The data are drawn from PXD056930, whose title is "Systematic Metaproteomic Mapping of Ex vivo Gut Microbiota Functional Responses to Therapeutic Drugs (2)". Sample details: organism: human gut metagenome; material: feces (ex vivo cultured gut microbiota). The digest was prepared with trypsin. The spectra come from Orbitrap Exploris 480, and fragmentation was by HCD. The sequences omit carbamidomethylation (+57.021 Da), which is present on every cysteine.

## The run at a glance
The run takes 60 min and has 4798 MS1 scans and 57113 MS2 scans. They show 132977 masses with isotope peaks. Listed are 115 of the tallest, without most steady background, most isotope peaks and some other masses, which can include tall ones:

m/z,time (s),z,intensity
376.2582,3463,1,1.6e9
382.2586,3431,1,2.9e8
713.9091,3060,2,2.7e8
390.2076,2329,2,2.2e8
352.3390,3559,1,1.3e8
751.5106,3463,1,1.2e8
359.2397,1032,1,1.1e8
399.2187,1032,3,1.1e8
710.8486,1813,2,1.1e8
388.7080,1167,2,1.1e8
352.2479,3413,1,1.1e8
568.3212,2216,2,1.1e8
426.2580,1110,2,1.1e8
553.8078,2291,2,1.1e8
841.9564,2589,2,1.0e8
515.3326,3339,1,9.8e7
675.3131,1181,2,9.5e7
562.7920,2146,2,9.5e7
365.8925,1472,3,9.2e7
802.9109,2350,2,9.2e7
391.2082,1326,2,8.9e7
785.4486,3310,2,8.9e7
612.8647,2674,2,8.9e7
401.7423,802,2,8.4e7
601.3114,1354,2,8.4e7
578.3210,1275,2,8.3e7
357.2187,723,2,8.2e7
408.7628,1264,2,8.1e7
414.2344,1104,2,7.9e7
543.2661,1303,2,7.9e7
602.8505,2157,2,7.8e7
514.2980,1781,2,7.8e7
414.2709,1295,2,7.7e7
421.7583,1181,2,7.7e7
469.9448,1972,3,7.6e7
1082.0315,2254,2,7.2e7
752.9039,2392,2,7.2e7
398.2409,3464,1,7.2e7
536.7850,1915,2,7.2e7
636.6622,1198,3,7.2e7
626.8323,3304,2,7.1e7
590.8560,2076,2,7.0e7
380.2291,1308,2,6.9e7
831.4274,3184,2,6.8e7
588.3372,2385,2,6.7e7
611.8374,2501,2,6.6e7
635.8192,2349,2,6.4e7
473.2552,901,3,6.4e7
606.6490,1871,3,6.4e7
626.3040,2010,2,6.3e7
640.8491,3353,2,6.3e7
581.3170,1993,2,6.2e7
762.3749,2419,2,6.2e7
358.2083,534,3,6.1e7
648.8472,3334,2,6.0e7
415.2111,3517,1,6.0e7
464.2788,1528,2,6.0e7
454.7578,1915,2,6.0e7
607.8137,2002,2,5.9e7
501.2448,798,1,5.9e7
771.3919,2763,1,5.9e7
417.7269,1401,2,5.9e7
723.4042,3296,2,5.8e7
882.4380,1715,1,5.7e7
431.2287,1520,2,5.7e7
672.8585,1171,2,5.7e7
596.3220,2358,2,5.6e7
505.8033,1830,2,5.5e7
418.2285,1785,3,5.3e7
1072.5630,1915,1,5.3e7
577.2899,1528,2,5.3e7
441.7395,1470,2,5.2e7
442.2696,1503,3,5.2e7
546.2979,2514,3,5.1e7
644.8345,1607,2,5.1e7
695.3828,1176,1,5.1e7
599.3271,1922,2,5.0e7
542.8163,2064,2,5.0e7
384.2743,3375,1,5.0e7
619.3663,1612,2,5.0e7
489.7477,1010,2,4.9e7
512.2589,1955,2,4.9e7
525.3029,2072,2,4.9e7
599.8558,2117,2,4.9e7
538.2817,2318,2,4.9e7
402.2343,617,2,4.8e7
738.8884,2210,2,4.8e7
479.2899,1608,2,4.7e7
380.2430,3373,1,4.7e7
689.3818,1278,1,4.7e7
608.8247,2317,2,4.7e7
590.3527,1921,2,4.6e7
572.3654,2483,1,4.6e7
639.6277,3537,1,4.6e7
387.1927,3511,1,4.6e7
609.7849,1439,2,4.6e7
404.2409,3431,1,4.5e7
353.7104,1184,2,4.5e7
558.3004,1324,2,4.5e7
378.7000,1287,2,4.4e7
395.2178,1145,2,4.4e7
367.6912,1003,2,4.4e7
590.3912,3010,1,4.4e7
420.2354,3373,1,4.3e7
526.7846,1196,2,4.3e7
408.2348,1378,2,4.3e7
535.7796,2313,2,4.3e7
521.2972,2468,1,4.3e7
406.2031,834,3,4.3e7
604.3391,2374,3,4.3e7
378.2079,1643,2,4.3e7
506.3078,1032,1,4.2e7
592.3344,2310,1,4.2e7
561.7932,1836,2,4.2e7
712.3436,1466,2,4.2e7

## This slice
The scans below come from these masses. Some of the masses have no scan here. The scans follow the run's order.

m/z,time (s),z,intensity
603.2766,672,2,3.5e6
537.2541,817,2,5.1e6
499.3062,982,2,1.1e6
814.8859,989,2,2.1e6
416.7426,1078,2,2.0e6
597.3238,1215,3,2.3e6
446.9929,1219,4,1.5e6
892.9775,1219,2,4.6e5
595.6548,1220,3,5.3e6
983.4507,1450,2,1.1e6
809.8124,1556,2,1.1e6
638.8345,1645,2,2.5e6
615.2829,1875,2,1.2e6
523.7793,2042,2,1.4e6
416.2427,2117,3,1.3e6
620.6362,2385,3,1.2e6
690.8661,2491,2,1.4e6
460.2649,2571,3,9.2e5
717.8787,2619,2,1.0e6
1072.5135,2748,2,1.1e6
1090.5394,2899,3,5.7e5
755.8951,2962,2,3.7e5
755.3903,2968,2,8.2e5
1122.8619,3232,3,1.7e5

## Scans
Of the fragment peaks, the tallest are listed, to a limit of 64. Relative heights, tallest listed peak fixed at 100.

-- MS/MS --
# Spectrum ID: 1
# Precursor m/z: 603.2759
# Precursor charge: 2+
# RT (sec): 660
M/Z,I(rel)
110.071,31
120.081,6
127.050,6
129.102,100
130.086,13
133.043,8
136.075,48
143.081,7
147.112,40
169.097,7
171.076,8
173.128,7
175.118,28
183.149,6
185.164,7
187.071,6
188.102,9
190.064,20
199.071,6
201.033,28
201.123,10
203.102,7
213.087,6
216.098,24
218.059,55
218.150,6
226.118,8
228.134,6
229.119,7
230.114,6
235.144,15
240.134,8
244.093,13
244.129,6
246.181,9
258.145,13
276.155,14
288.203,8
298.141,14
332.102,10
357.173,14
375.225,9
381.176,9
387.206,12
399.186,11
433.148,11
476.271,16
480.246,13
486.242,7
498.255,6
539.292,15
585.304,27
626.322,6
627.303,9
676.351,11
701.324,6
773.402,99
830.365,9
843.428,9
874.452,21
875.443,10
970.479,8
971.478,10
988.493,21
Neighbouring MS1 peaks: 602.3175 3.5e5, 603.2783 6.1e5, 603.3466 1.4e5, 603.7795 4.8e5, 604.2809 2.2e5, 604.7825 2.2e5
Matched peaks:
ion	m/z
y1	147.11
y2	276.16
y3	375.23
y4	476.27
y6	676.35
y7	773.40
y7(2+)	387.21
y8	874.45
y9	988.49
b2	218.06
b3	332.10
b4	433.15
y1-H2O	129.10
y1-NH3	130.09
y2-H2O	258.15
y9-H2O	970.48
a2	190.06
internal PAE	298.14
internal TPAE	399.19
internal PAETV	498.26
immonium C(cam)	133.04
Candidate sequences:
  GCNTPAETVEK, probability 99%

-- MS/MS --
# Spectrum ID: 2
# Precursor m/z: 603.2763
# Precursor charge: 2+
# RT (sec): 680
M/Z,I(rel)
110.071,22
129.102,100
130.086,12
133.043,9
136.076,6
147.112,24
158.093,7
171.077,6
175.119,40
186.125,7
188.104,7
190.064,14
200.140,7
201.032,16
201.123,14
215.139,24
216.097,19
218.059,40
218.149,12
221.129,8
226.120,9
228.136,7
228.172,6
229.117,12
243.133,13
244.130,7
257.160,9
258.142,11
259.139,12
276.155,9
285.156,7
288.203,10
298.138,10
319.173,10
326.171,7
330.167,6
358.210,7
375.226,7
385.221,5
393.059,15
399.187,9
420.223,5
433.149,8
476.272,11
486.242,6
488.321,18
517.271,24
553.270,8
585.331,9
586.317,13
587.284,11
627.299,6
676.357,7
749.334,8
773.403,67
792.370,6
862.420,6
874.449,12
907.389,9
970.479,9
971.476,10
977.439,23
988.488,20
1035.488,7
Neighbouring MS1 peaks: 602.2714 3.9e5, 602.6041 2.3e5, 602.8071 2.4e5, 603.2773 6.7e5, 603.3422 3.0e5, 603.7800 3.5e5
The same precursor as scan 1 and at about the same time. Shared peaks include that scan's y1, y2, y3, y4, y6, y7, y8 and y9.
Matched peaks:
ion	m/z
y1	147.11
y2	276.16
y3	375.23
y4	476.27
y6	676.36
y7	773.40
y8	874.45
y9	988.49
b2	218.06
b4	433.15
y1-H2O	129.10
y1-NH3	130.09
y2-H2O	258.14
y6-NH3(2+)	330.17
y9-H2O	970.48
y9-NH3	971.48
y9-NH3(2+)	486.24
a2	190.06
internal PAE	298.14
internal TPAE	399.19
internal PAETVE	627.30
immonium C(cam)	133.04
Candidate sequences:
  GCNTPAETVEK, probability 99%

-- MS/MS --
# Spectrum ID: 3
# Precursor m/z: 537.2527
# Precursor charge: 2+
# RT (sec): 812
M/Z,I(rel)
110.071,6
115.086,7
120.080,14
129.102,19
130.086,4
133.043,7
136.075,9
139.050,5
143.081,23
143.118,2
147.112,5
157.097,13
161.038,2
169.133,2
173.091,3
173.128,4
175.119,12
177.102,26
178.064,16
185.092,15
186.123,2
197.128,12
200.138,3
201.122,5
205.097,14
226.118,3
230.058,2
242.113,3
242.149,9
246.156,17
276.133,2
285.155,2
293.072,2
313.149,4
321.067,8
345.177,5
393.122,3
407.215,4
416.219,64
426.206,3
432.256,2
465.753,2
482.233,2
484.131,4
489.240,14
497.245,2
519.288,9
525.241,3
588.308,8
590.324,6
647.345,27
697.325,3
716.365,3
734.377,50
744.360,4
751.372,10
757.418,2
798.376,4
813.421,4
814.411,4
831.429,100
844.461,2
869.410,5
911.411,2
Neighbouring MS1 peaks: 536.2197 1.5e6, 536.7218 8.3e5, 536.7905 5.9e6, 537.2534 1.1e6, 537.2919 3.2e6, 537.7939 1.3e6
Matched peaks:
ion	m/z
y4	345.18
y5	482.23
y7	697.33
y8	798.38
y9	869.41
b2	205.10
b3	276.13
y2-H2O	173.09
y9-H2O(2+)	426.21
a2	177.10
immonium H	110.07
immonium F	120.08
Candidate sequences:
  GFATTNHPGAT, probability 65%
  something else, probability 35%

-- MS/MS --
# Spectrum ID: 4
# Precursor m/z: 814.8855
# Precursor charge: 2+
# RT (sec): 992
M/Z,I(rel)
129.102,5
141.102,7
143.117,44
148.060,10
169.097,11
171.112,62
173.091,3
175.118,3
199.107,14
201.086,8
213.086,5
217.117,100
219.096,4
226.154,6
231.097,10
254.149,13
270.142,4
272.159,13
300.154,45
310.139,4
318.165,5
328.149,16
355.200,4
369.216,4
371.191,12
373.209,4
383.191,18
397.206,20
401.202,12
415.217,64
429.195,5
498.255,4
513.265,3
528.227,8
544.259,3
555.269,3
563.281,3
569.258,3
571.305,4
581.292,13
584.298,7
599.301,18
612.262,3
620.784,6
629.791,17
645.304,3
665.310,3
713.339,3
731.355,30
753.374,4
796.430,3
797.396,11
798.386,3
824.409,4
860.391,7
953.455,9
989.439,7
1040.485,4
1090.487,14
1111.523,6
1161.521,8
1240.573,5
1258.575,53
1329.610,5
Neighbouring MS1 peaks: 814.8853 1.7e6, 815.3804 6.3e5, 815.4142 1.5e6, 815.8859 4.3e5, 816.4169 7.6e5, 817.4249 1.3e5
Matched peaks:
ion	m/z
y1	148.06
y2	219.10
y7	731.36
y8	860.39
y9	989.44
y10	1090.49
y11	1161.52
y12	1258.58
y12(2+)	629.79
y13	1329.61
y13(2+)	665.31
b2	171.11
b3	300.15
b4	371.19
y2-H2O	201.09
y7-H2O	713.34
y12-H2O	1240.57
y12-H2O(2+)	620.78
a2	143.12
a3	272.16
internal AP-CO	141.10
internal AP	169.10
internal AT	173.09
internal TE-H2O	213.09
internal PK	226.15
internal TE	231.10
internal PAT	270.14
internal VEAP	397.21
internal PKAES	513.27
internal PATEE	528.23
internal PKAESA	584.30
Candidate sequences:
  AVEAPATEEPKAESAE, probability 99%

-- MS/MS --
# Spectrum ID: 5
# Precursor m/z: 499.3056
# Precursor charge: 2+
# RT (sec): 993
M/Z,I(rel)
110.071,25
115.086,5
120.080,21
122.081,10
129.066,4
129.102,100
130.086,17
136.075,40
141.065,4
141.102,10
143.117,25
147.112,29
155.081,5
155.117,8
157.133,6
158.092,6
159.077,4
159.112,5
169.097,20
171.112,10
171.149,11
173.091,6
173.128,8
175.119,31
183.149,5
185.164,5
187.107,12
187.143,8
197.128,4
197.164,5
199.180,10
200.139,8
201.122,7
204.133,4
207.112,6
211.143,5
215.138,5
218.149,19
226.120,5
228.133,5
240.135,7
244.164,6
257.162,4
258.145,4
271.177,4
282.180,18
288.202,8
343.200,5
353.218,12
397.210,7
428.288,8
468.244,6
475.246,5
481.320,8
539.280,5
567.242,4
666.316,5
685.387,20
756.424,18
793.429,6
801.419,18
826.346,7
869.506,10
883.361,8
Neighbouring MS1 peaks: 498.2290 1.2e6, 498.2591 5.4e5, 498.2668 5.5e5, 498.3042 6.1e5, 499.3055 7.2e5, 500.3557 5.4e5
Matched peaks:
ion	m/z
y1	147.11
y2	218.15
y5	475.25
y7	685.39
y7(2+)	343.20
y8	756.42
y9	869.51
y1-H2O	129.10
y1-NH3	130.09
y2-H2O	200.14
y2-NH3	201.12
y3-H2O	271.18
Candidate sequences:
  KLAPLADAAK, probability 99%

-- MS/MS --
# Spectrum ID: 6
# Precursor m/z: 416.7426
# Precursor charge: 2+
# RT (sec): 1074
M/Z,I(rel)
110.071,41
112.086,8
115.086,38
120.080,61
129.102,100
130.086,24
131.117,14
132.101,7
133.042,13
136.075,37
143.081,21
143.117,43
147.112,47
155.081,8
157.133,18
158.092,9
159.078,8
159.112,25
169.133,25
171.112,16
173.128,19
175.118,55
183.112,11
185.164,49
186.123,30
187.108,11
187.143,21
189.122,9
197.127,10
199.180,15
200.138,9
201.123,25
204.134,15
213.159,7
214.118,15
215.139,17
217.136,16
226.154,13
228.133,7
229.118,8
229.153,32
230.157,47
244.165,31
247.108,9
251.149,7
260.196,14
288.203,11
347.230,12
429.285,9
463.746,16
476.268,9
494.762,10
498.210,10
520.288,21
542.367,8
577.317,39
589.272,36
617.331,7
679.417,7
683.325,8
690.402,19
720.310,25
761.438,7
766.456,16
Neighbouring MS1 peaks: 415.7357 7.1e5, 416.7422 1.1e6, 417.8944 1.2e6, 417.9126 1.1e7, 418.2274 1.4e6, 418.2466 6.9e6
Matched peaks:
ion	m/z
y1	147.11
y2	260.20
y3	347.23
y4	476.27
y5	577.32
y6	690.40
y7	761.44
b2	143.08
y1-H2O	129.10
y1-NH3	130.09
a2	115.09
Candidate sequences:
  AAITESLK, probability 99%

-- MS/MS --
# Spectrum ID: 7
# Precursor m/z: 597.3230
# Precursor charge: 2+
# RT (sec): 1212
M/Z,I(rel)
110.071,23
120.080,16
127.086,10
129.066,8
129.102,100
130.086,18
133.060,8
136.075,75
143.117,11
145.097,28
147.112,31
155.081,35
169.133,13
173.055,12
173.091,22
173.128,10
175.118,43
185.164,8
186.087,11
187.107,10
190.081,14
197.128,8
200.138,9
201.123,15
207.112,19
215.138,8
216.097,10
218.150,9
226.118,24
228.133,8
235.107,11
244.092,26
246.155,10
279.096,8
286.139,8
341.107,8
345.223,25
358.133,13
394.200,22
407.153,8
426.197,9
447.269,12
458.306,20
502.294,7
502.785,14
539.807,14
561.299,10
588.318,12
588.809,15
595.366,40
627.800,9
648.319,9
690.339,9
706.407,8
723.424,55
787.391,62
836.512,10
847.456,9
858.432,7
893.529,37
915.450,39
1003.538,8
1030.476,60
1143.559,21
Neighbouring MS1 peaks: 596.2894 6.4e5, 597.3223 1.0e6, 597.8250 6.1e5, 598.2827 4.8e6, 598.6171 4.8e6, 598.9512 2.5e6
Matched peaks:
ion	m/z
y1	175.12
y3	345.22
y4	458.31
y5	595.37
y6	723.42
y7	836.51
y8	893.53
y8(2+)	447.27
y10(2+)	539.81
b2	173.06
b4	358.13
y9-NH3(2+)	502.79
b4-NH3	341.11
parent-H2O(2+)	588.32
parent-NH3(2+)	588.81
immonium H	110.07
Candidate sequences:
  N(+0.98)GQGIQHIAVR, probability 99%

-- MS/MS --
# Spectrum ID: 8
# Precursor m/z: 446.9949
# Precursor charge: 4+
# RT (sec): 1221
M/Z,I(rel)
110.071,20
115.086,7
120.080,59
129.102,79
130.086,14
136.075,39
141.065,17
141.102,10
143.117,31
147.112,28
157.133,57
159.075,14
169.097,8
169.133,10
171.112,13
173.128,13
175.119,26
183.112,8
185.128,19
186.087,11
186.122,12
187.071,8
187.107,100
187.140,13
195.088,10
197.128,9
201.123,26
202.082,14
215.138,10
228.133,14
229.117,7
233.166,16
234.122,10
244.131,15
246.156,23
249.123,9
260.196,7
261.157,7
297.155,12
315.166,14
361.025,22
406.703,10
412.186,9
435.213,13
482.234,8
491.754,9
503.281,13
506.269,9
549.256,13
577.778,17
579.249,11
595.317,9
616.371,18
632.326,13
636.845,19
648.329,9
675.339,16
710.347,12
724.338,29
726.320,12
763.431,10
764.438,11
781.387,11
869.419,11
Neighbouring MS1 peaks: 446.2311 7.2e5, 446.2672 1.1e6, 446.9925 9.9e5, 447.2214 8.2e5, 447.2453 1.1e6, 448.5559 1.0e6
Matched peaks:
ion	m/z
y1	175.12
y2	246.16
y5	549.26
y6	648.33
y12(2+)	636.85
b2	187.07
a2	159.08
Candidate sequences:
  ADLNVPVKDGKVTSDAR, probability 90%

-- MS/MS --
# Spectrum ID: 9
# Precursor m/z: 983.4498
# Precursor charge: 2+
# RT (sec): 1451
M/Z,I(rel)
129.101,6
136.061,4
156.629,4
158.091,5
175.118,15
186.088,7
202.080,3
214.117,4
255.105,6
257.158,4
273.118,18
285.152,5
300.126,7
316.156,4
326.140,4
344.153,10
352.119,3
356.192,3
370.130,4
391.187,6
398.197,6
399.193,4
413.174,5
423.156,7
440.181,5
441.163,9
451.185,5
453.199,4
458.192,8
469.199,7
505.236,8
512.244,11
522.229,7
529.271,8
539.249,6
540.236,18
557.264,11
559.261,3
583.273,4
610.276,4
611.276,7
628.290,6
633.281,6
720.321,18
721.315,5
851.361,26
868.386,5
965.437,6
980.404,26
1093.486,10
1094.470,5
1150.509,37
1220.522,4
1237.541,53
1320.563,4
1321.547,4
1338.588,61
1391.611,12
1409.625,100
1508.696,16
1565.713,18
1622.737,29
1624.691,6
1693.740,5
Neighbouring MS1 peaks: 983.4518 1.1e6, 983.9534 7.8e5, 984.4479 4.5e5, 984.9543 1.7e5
Matched peaks:
ion	m/z
y1	175.12
y3	391.19
y4	505.24
y6	720.32
y7	851.36
y8	980.40
y9	1093.49
y10	1150.51
y11	1237.54
y12	1338.59
y13	1409.63
y14	1508.70
y15	1565.71
y16	1622.74
b3	273.12
b4	344.15
b6	458.19
b7	557.26
y1-NH3	158.09
y11-NH3	1220.52
y11-H2O(2+)	610.28
y12-H2O	1320.56
y13-H2O	1391.61
b3-H2O	255.11
b4-H2O	326.14
b6-H2O	440.18
b7-H2O	539.25
b7-NH3	540.24
b8-NH3	611.28
a7	529.27
internal NA	186.09
internal SN	202.08
internal GGV	214.12
internal AGGV	285.15
internal NAGG	300.13
Candidate sequences:
  ASNAGGVATSGLEMSQNSER, probability 99%

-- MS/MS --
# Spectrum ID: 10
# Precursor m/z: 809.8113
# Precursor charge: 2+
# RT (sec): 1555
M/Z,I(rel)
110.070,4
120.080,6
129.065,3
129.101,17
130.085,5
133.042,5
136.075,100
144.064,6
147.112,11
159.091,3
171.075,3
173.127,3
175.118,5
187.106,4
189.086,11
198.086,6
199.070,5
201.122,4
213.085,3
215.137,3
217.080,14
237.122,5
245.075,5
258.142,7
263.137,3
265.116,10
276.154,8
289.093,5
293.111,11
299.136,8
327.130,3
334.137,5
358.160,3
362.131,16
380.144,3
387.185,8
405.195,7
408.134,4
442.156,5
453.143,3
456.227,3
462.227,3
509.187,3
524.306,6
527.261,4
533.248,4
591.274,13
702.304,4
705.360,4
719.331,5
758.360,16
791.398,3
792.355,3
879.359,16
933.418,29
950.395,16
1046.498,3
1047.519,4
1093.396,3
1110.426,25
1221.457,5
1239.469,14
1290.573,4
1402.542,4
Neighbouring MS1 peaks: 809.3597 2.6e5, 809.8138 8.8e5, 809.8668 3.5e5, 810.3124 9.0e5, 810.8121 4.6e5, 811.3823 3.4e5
Matched peaks:
ion	m/z
y1	147.11
y2	276.15
y3	405.20
y4	591.27
y5	719.33
y6	879.36
y7	950.40
y8	1110.43
y9	1239.47
y10	1402.54
b2	217.08
b3	380.14
b4	509.19
y1-H2O	129.10
y1-NH3	130.09
y2-H2O	258.14
y3-H2O	387.19
y5-NH3	702.30
y8-NH3	1093.40
y9-H2O	1221.46
b2-H2O	199.07
b3-H2O	362.13
a2	189.09
internal TY-CO	237.12
internal TY	265.12
internal CQ	289.09
internal YE	293.11
internal YEC	453.14
immonium C(cam)	133.04
immonium Y	136.08
immonium W	159.09
Candidate sequences:
  DTYECACQWEEK, probability 99%

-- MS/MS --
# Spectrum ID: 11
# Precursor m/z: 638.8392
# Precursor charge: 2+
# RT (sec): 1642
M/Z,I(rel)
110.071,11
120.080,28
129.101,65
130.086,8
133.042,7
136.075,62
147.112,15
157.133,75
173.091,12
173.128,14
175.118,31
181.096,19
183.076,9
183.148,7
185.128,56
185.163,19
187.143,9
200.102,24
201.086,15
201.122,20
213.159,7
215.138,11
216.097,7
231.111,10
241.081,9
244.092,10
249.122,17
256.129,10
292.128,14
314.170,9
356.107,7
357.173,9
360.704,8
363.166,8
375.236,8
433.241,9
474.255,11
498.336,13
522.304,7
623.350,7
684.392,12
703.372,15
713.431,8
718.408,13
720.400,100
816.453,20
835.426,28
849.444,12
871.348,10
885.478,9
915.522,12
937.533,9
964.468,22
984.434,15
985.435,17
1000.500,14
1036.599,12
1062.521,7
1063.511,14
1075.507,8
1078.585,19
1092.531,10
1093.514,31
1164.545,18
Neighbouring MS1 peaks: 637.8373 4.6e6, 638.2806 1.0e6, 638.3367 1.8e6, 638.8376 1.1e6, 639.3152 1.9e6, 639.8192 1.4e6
Matched peaks:
ion	m/z
y1	147.11
y4	433.24
y7	718.41
y8	849.44
y10	1092.53
b2	185.13
y1-H2O	129.10
y1-NH3	130.09
y10-NH3	1075.51
a2	157.13
Candidate sequences:
  AINEMTAITGQK, probability 70%
  something else, probability 30%

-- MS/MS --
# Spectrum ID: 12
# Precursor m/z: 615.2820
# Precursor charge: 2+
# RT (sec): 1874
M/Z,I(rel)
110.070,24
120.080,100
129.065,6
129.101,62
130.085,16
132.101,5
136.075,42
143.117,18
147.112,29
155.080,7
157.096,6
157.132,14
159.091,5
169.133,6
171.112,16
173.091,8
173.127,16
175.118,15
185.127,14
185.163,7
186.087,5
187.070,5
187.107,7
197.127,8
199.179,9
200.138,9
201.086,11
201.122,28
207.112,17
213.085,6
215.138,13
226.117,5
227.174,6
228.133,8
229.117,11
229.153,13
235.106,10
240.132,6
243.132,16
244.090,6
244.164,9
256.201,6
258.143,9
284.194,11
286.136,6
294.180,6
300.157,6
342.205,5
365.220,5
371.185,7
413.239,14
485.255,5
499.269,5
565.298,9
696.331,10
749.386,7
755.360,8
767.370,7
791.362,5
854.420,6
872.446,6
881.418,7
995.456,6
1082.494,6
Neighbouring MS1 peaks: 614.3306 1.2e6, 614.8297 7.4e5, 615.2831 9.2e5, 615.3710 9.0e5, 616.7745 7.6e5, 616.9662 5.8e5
Matched peaks:
ion	m/z
y1	147.11
y2	294.18
y3	365.22
y5	565.30
y6	696.33
y7	767.37
y8	881.42
y9	995.46
y10	1082.49
b2	235.11
y1-H2O	129.10
y1-NH3	130.09
a2	207.11
immonium F	120.08
Candidate sequences:
  FSNNAMAEAFK, probability 99%

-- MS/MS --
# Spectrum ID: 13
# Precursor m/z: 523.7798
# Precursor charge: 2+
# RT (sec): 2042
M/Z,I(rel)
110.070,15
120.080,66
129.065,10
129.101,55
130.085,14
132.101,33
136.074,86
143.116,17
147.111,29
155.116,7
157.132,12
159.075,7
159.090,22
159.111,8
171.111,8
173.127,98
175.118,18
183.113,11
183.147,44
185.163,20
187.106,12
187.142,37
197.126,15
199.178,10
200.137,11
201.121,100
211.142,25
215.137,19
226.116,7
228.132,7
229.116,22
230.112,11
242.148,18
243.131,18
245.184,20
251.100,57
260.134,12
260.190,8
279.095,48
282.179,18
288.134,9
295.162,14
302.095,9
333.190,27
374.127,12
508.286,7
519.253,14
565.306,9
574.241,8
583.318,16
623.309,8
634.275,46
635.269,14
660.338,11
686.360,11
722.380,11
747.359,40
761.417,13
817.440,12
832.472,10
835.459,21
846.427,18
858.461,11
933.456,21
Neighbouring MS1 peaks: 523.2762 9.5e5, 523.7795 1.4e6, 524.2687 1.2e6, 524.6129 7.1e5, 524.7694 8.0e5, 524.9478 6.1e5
Matched peaks:
ion	m/z
y1	147.11
y2	333.19
y4	519.25
y4(2+)	260.13
y5	634.28
y6	747.36
y7	846.43
y8	933.46
b2	201.12
y1-H2O	129.10
y1-NH3	130.09
b2-H2O	183.11
b3-H2O	282.18
a2	173.13
internal N(+0.98)GE	302.10
immonium W	159.09
Candidate sequences:
  LSVLN(+0.98)GEWK, probability 99%

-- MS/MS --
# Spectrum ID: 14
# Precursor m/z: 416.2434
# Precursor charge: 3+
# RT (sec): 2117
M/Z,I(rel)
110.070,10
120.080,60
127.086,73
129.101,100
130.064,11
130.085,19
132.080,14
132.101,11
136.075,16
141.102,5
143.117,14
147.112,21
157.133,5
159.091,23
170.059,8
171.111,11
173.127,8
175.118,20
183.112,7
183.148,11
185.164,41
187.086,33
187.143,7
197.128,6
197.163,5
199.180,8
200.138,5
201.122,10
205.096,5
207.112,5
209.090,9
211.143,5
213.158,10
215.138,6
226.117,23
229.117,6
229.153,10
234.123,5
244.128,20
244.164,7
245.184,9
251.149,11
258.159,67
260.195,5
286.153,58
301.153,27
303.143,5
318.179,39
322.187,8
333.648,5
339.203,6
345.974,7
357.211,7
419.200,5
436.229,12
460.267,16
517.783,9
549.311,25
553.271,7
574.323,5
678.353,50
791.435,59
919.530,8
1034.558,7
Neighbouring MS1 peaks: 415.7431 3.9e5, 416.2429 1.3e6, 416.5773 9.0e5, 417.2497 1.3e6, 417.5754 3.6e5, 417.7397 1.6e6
Matched peaks:
ion	m/z
y1	175.12
y2	322.19
y3	436.23
y4	549.31
y5	678.35
y6	791.44
y7	919.53
y7(2+)	460.27
y8	1034.56
y8(2+)	517.78
y9(2+)	574.32
b2	213.16
y3-NH3	419.20
a2	185.16
internal IDK	357.21
immonium F	120.08
Candidate sequences:
  VIDKLELNFR, probability 99%

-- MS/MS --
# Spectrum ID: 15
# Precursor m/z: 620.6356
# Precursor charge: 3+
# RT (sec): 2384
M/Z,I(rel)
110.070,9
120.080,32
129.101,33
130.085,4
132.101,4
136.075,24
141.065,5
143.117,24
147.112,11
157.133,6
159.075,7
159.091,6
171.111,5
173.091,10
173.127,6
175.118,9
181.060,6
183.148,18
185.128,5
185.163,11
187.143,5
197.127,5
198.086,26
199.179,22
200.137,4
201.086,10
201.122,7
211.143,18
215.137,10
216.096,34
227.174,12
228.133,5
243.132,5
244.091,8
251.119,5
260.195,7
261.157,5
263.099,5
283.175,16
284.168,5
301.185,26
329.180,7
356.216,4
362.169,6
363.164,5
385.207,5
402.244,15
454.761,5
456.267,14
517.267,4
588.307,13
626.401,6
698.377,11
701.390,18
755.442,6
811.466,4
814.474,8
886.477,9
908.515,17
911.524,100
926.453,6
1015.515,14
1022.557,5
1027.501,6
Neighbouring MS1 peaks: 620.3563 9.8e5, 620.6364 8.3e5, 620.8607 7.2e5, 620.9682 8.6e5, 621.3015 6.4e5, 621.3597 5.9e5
Matched peaks:
ion	m/z
y1	147.11
y2	284.17
y6	698.38
y7	811.47
y8	908.52
y8(2+)	454.76
y9	1022.56
b2	216.10
b3	363.16
y1-H2O	129.10
y1-NH3	130.09
b2-H2O	198.09
immonium H	110.07
immonium F	120.08
Candidate sequences:
  SQFMDQTNPLAEITHK, probability 99%

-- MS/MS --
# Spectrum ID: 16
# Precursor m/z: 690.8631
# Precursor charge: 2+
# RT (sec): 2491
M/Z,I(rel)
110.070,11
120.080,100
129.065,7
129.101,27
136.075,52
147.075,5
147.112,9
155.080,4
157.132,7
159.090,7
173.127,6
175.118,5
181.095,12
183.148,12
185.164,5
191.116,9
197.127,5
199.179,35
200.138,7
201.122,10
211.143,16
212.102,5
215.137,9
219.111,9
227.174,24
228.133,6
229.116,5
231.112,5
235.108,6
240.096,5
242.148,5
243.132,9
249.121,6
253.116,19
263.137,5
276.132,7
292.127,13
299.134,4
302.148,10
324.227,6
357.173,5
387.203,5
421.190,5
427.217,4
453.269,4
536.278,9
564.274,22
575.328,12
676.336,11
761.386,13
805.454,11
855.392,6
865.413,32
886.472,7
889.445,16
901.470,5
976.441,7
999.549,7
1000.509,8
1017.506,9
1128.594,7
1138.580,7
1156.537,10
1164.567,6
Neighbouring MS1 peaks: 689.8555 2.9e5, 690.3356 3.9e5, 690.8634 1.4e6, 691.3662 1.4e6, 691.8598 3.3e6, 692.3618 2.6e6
Matched peaks:
ion	m/z
y2	253.12
b6	676.34
b8	886.47
b9	999.55
b10	1128.59
y2-H2O	235.11
internal PLL	324.23
internal PLLE	453.27
immonium F	120.08
Candidate sequences:
  GSQFKQPLLEFS, probability 75%
  something else, probability 25%

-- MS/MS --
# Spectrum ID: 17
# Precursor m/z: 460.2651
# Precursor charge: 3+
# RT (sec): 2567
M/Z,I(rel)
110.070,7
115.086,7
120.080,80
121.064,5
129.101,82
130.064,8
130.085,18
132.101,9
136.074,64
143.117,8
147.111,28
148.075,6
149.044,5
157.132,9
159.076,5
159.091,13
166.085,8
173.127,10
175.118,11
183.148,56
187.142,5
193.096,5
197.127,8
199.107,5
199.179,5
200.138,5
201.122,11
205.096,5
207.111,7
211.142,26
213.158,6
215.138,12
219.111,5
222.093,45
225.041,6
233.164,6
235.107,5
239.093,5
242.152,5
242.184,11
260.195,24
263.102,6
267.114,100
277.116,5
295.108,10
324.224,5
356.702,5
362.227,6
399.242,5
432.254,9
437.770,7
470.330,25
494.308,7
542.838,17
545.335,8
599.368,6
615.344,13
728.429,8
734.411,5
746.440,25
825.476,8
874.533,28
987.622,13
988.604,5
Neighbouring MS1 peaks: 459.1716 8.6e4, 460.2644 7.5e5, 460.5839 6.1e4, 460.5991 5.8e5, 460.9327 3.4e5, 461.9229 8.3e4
Matched peaks:
ion	m/z
y1	147.11
y2	260.20
y3(2+)	187.14
y4	470.33
y5	599.37
y6	746.44
y7	874.53
y7(2+)	437.77
y8	987.62
y8(2+)	494.31
y9(2+)	542.84
y9(3+)	362.23
b2	295.11
y1-H2O	129.10
y1-NH3	130.09
y2-H2O	242.18
y6-H2O	728.43
a2	267.11
internal PL-CO	183.15
internal PL	211.14
internal FE	277.12
internal PIL	324.22
internal PLKFE	615.34
immonium F	120.08
immonium Y	136.07
Candidate sequences:
  MYPLKFEPILK, probability 99%

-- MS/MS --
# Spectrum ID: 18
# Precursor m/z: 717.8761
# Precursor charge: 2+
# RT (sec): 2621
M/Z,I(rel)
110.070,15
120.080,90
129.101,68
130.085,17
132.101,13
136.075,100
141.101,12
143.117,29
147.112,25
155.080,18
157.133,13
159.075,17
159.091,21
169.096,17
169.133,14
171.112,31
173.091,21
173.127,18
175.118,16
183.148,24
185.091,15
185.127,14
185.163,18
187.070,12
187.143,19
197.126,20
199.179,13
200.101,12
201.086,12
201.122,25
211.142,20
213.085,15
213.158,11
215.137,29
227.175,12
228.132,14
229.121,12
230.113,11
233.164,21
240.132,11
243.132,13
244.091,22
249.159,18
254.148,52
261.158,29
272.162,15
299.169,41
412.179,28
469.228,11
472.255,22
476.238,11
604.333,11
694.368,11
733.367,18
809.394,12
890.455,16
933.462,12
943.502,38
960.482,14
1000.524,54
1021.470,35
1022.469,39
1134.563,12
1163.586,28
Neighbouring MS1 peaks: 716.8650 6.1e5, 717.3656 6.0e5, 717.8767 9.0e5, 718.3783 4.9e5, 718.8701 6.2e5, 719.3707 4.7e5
Matched peaks: nothing assigned
Candidate sequences: no peptide assigned

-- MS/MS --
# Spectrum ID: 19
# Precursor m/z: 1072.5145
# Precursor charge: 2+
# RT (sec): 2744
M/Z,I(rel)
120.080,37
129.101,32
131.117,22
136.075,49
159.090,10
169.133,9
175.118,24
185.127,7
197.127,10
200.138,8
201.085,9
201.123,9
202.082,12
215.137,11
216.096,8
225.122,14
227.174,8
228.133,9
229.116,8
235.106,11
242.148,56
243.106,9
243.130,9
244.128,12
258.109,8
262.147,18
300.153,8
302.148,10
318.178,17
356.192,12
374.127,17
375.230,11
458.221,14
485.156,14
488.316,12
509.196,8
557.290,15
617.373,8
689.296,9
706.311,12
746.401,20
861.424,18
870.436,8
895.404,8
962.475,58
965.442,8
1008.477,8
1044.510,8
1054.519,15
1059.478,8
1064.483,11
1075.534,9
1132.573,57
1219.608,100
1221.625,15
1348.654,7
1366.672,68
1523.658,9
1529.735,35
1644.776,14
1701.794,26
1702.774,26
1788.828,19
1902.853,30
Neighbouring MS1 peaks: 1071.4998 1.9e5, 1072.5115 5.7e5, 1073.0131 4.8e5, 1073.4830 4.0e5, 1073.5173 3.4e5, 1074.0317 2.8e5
Matched peaks:
ion	m/z
y1	175.12
y2	262.15
y3	375.23
y4	488.32
y6	746.40
y7	861.42
y8	962.48
y10	1132.57
y11	1219.61
y12	1366.67
y13	1529.74
y14	1644.78
y15	1701.79
y16	1788.83
y17	1902.85
b2	242.15
b3	356.19
y12-H2O	1348.65
b2-NH3	225.12
internal IT-H2O	197.13
internal LS	201.12
internal NS	202.08
internal IT	215.14
internal LL	227.17
internal FS	235.11
internal QN	243.11
internal EL	243.13
internal NSGD	374.13
immonium F	120.08
immonium Y	136.08
Candidate sequences:
  IQNSGDYFSGITDEELLSR, probability 99%

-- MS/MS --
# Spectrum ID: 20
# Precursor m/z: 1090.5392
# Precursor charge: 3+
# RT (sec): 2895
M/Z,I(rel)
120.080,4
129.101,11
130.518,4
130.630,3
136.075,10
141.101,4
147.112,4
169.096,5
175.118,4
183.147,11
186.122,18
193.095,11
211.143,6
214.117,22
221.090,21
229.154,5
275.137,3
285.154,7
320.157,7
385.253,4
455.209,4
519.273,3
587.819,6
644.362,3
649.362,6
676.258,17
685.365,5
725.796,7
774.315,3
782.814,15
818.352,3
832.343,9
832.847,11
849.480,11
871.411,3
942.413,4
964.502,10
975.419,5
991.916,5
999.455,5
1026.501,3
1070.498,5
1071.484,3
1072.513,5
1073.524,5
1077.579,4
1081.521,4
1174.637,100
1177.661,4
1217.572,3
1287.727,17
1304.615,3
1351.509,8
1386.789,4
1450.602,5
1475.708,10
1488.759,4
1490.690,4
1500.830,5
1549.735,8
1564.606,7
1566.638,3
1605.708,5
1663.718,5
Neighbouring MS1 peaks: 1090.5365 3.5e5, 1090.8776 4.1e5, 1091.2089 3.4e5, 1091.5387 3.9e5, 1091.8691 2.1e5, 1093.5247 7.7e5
Matched peaks:
ion	m/z
y1	175.12
y3	385.25
y5	649.36
y7	849.48
y8	964.50
y9	1077.58
y10	1174.64
y10(2+)	587.82
y11	1287.73
y11(2+)	644.36
y12	1386.79
y13	1500.83
y25(2+)	1475.71
b2	221.09
b3	320.16
b17(2+)	991.92
a2	193.10
internal PA-CO	141.10
internal PA	169.10
internal IP-CO	183.15
internal VN-CO	186.12
internal IP	211.14
internal VN	214.12
immonium Y	136.08
Candidate sequences:
  GYVPADENREYCTDVNVIPIDSIYTPIR, probability 90%

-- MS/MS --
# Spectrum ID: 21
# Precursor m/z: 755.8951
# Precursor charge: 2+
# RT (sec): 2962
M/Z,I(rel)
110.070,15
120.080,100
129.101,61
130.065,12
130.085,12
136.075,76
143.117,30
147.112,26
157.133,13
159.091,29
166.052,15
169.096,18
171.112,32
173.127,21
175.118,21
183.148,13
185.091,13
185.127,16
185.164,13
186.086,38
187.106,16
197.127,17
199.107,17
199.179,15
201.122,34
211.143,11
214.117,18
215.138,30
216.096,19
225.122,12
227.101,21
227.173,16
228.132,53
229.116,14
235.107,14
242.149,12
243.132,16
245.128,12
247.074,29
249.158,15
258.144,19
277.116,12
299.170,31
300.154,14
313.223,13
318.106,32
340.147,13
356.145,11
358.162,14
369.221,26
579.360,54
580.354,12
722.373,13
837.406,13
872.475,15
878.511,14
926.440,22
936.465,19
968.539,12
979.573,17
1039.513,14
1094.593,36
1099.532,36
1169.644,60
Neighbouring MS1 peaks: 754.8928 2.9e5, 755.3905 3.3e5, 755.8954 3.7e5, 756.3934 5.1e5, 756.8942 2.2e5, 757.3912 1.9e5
Matched peaks:
ion	m/z
y1	147.11
y8	926.44
y9	1039.51
b2	243.13
b3	358.16
y1-H2O	129.10
y1-NH3	130.09
b2-H2O	225.12
b3-H2O	340.15
a2	215.14
immonium F	120.08
Candidate sequences:
  ELDLLTSDELFSK isolated at M+1, probability 65%
  something else, probability 35%

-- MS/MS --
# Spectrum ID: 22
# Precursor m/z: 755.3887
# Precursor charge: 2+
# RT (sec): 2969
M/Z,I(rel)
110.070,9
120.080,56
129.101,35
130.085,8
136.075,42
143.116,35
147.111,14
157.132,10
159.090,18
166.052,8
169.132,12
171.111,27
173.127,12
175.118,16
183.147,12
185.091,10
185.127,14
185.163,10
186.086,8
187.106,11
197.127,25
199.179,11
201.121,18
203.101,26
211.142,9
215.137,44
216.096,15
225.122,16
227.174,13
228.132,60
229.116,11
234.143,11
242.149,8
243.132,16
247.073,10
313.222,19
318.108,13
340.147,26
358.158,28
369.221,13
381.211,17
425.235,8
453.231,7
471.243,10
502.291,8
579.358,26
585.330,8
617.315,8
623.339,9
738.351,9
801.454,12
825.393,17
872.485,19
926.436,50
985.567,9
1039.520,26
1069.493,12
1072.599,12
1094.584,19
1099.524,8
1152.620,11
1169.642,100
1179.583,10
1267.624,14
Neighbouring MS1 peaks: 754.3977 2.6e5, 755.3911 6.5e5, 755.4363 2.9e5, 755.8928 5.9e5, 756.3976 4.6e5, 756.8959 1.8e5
Matched peaks:
ion	m/z
y1	147.11
y2	234.14
y3	381.21
y5	623.34
y6	738.35
y7	825.39
y8	926.44
y9	1039.52
y10	1152.62
y11	1267.62
b2	243.13
b3	358.16
b4	471.24
y1-H2O	129.10
y1-NH3	130.09
b2-H2O	225.12
b3-H2O	340.15
b4-H2O	453.23
a2	215.14
immonium F	120.08
Candidate sequences:
  ELDLLTSDELFSK, probability 99%

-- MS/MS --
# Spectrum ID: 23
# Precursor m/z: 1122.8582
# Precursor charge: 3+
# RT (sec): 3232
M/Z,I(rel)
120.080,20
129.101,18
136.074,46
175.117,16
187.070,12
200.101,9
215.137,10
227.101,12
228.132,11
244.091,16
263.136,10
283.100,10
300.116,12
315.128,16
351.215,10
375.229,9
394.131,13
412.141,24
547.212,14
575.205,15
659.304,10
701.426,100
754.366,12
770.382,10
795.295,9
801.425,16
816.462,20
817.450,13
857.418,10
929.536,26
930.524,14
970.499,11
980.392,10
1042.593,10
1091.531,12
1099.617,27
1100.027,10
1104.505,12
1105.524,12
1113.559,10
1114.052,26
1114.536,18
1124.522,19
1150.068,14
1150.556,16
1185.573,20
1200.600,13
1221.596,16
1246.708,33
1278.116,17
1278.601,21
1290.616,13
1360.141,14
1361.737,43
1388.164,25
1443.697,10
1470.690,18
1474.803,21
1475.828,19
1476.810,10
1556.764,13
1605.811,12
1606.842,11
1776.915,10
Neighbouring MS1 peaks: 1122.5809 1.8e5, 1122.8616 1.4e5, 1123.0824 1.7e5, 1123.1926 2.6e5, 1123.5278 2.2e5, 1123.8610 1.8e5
Matched peaks: nothing assigned
Candidate sequences: no peptide assigned

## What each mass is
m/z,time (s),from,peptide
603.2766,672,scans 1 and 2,GCNTPAETVEK
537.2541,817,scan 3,GFATTNHPGAT (uncertain)
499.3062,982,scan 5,KLAPLADAAK
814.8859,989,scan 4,AVEAPATEEPKAESAE
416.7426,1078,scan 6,AAITESLK
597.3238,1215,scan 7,N(+0.98)GQGIQHIAVR
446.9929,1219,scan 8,ADLNVPVKDGKVTSDAR
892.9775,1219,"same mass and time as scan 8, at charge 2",ADLNVPVKDGKVTSDAR
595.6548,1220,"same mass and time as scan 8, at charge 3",ADLNVPVKDGKVTSDAR
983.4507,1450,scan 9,ASNAGGVATSGLEMSQNSER
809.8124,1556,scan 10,DTYECACQWEEK
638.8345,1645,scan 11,AINEMTAITGQK (uncertain)
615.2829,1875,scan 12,FSNNAMAEAFK
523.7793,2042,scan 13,LSVLN(+0.98)GEWK
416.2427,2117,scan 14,VIDKLELNFR
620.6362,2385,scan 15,SQFMDQTNPLAEITHK
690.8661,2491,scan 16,GSQFKQPLLEFS (uncertain)
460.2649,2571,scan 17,MYPLKFEPILK
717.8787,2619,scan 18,unknown
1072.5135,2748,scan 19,IQNSGDYFSGITDEELLSR
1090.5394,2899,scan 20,GYVPADENREYCTDVNVIPIDSIYTPIR
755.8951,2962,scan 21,ELDLLTSDELFSK isolated at M+1 (uncertain)
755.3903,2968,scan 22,ELDLLTSDELFSK
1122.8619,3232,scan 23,unknown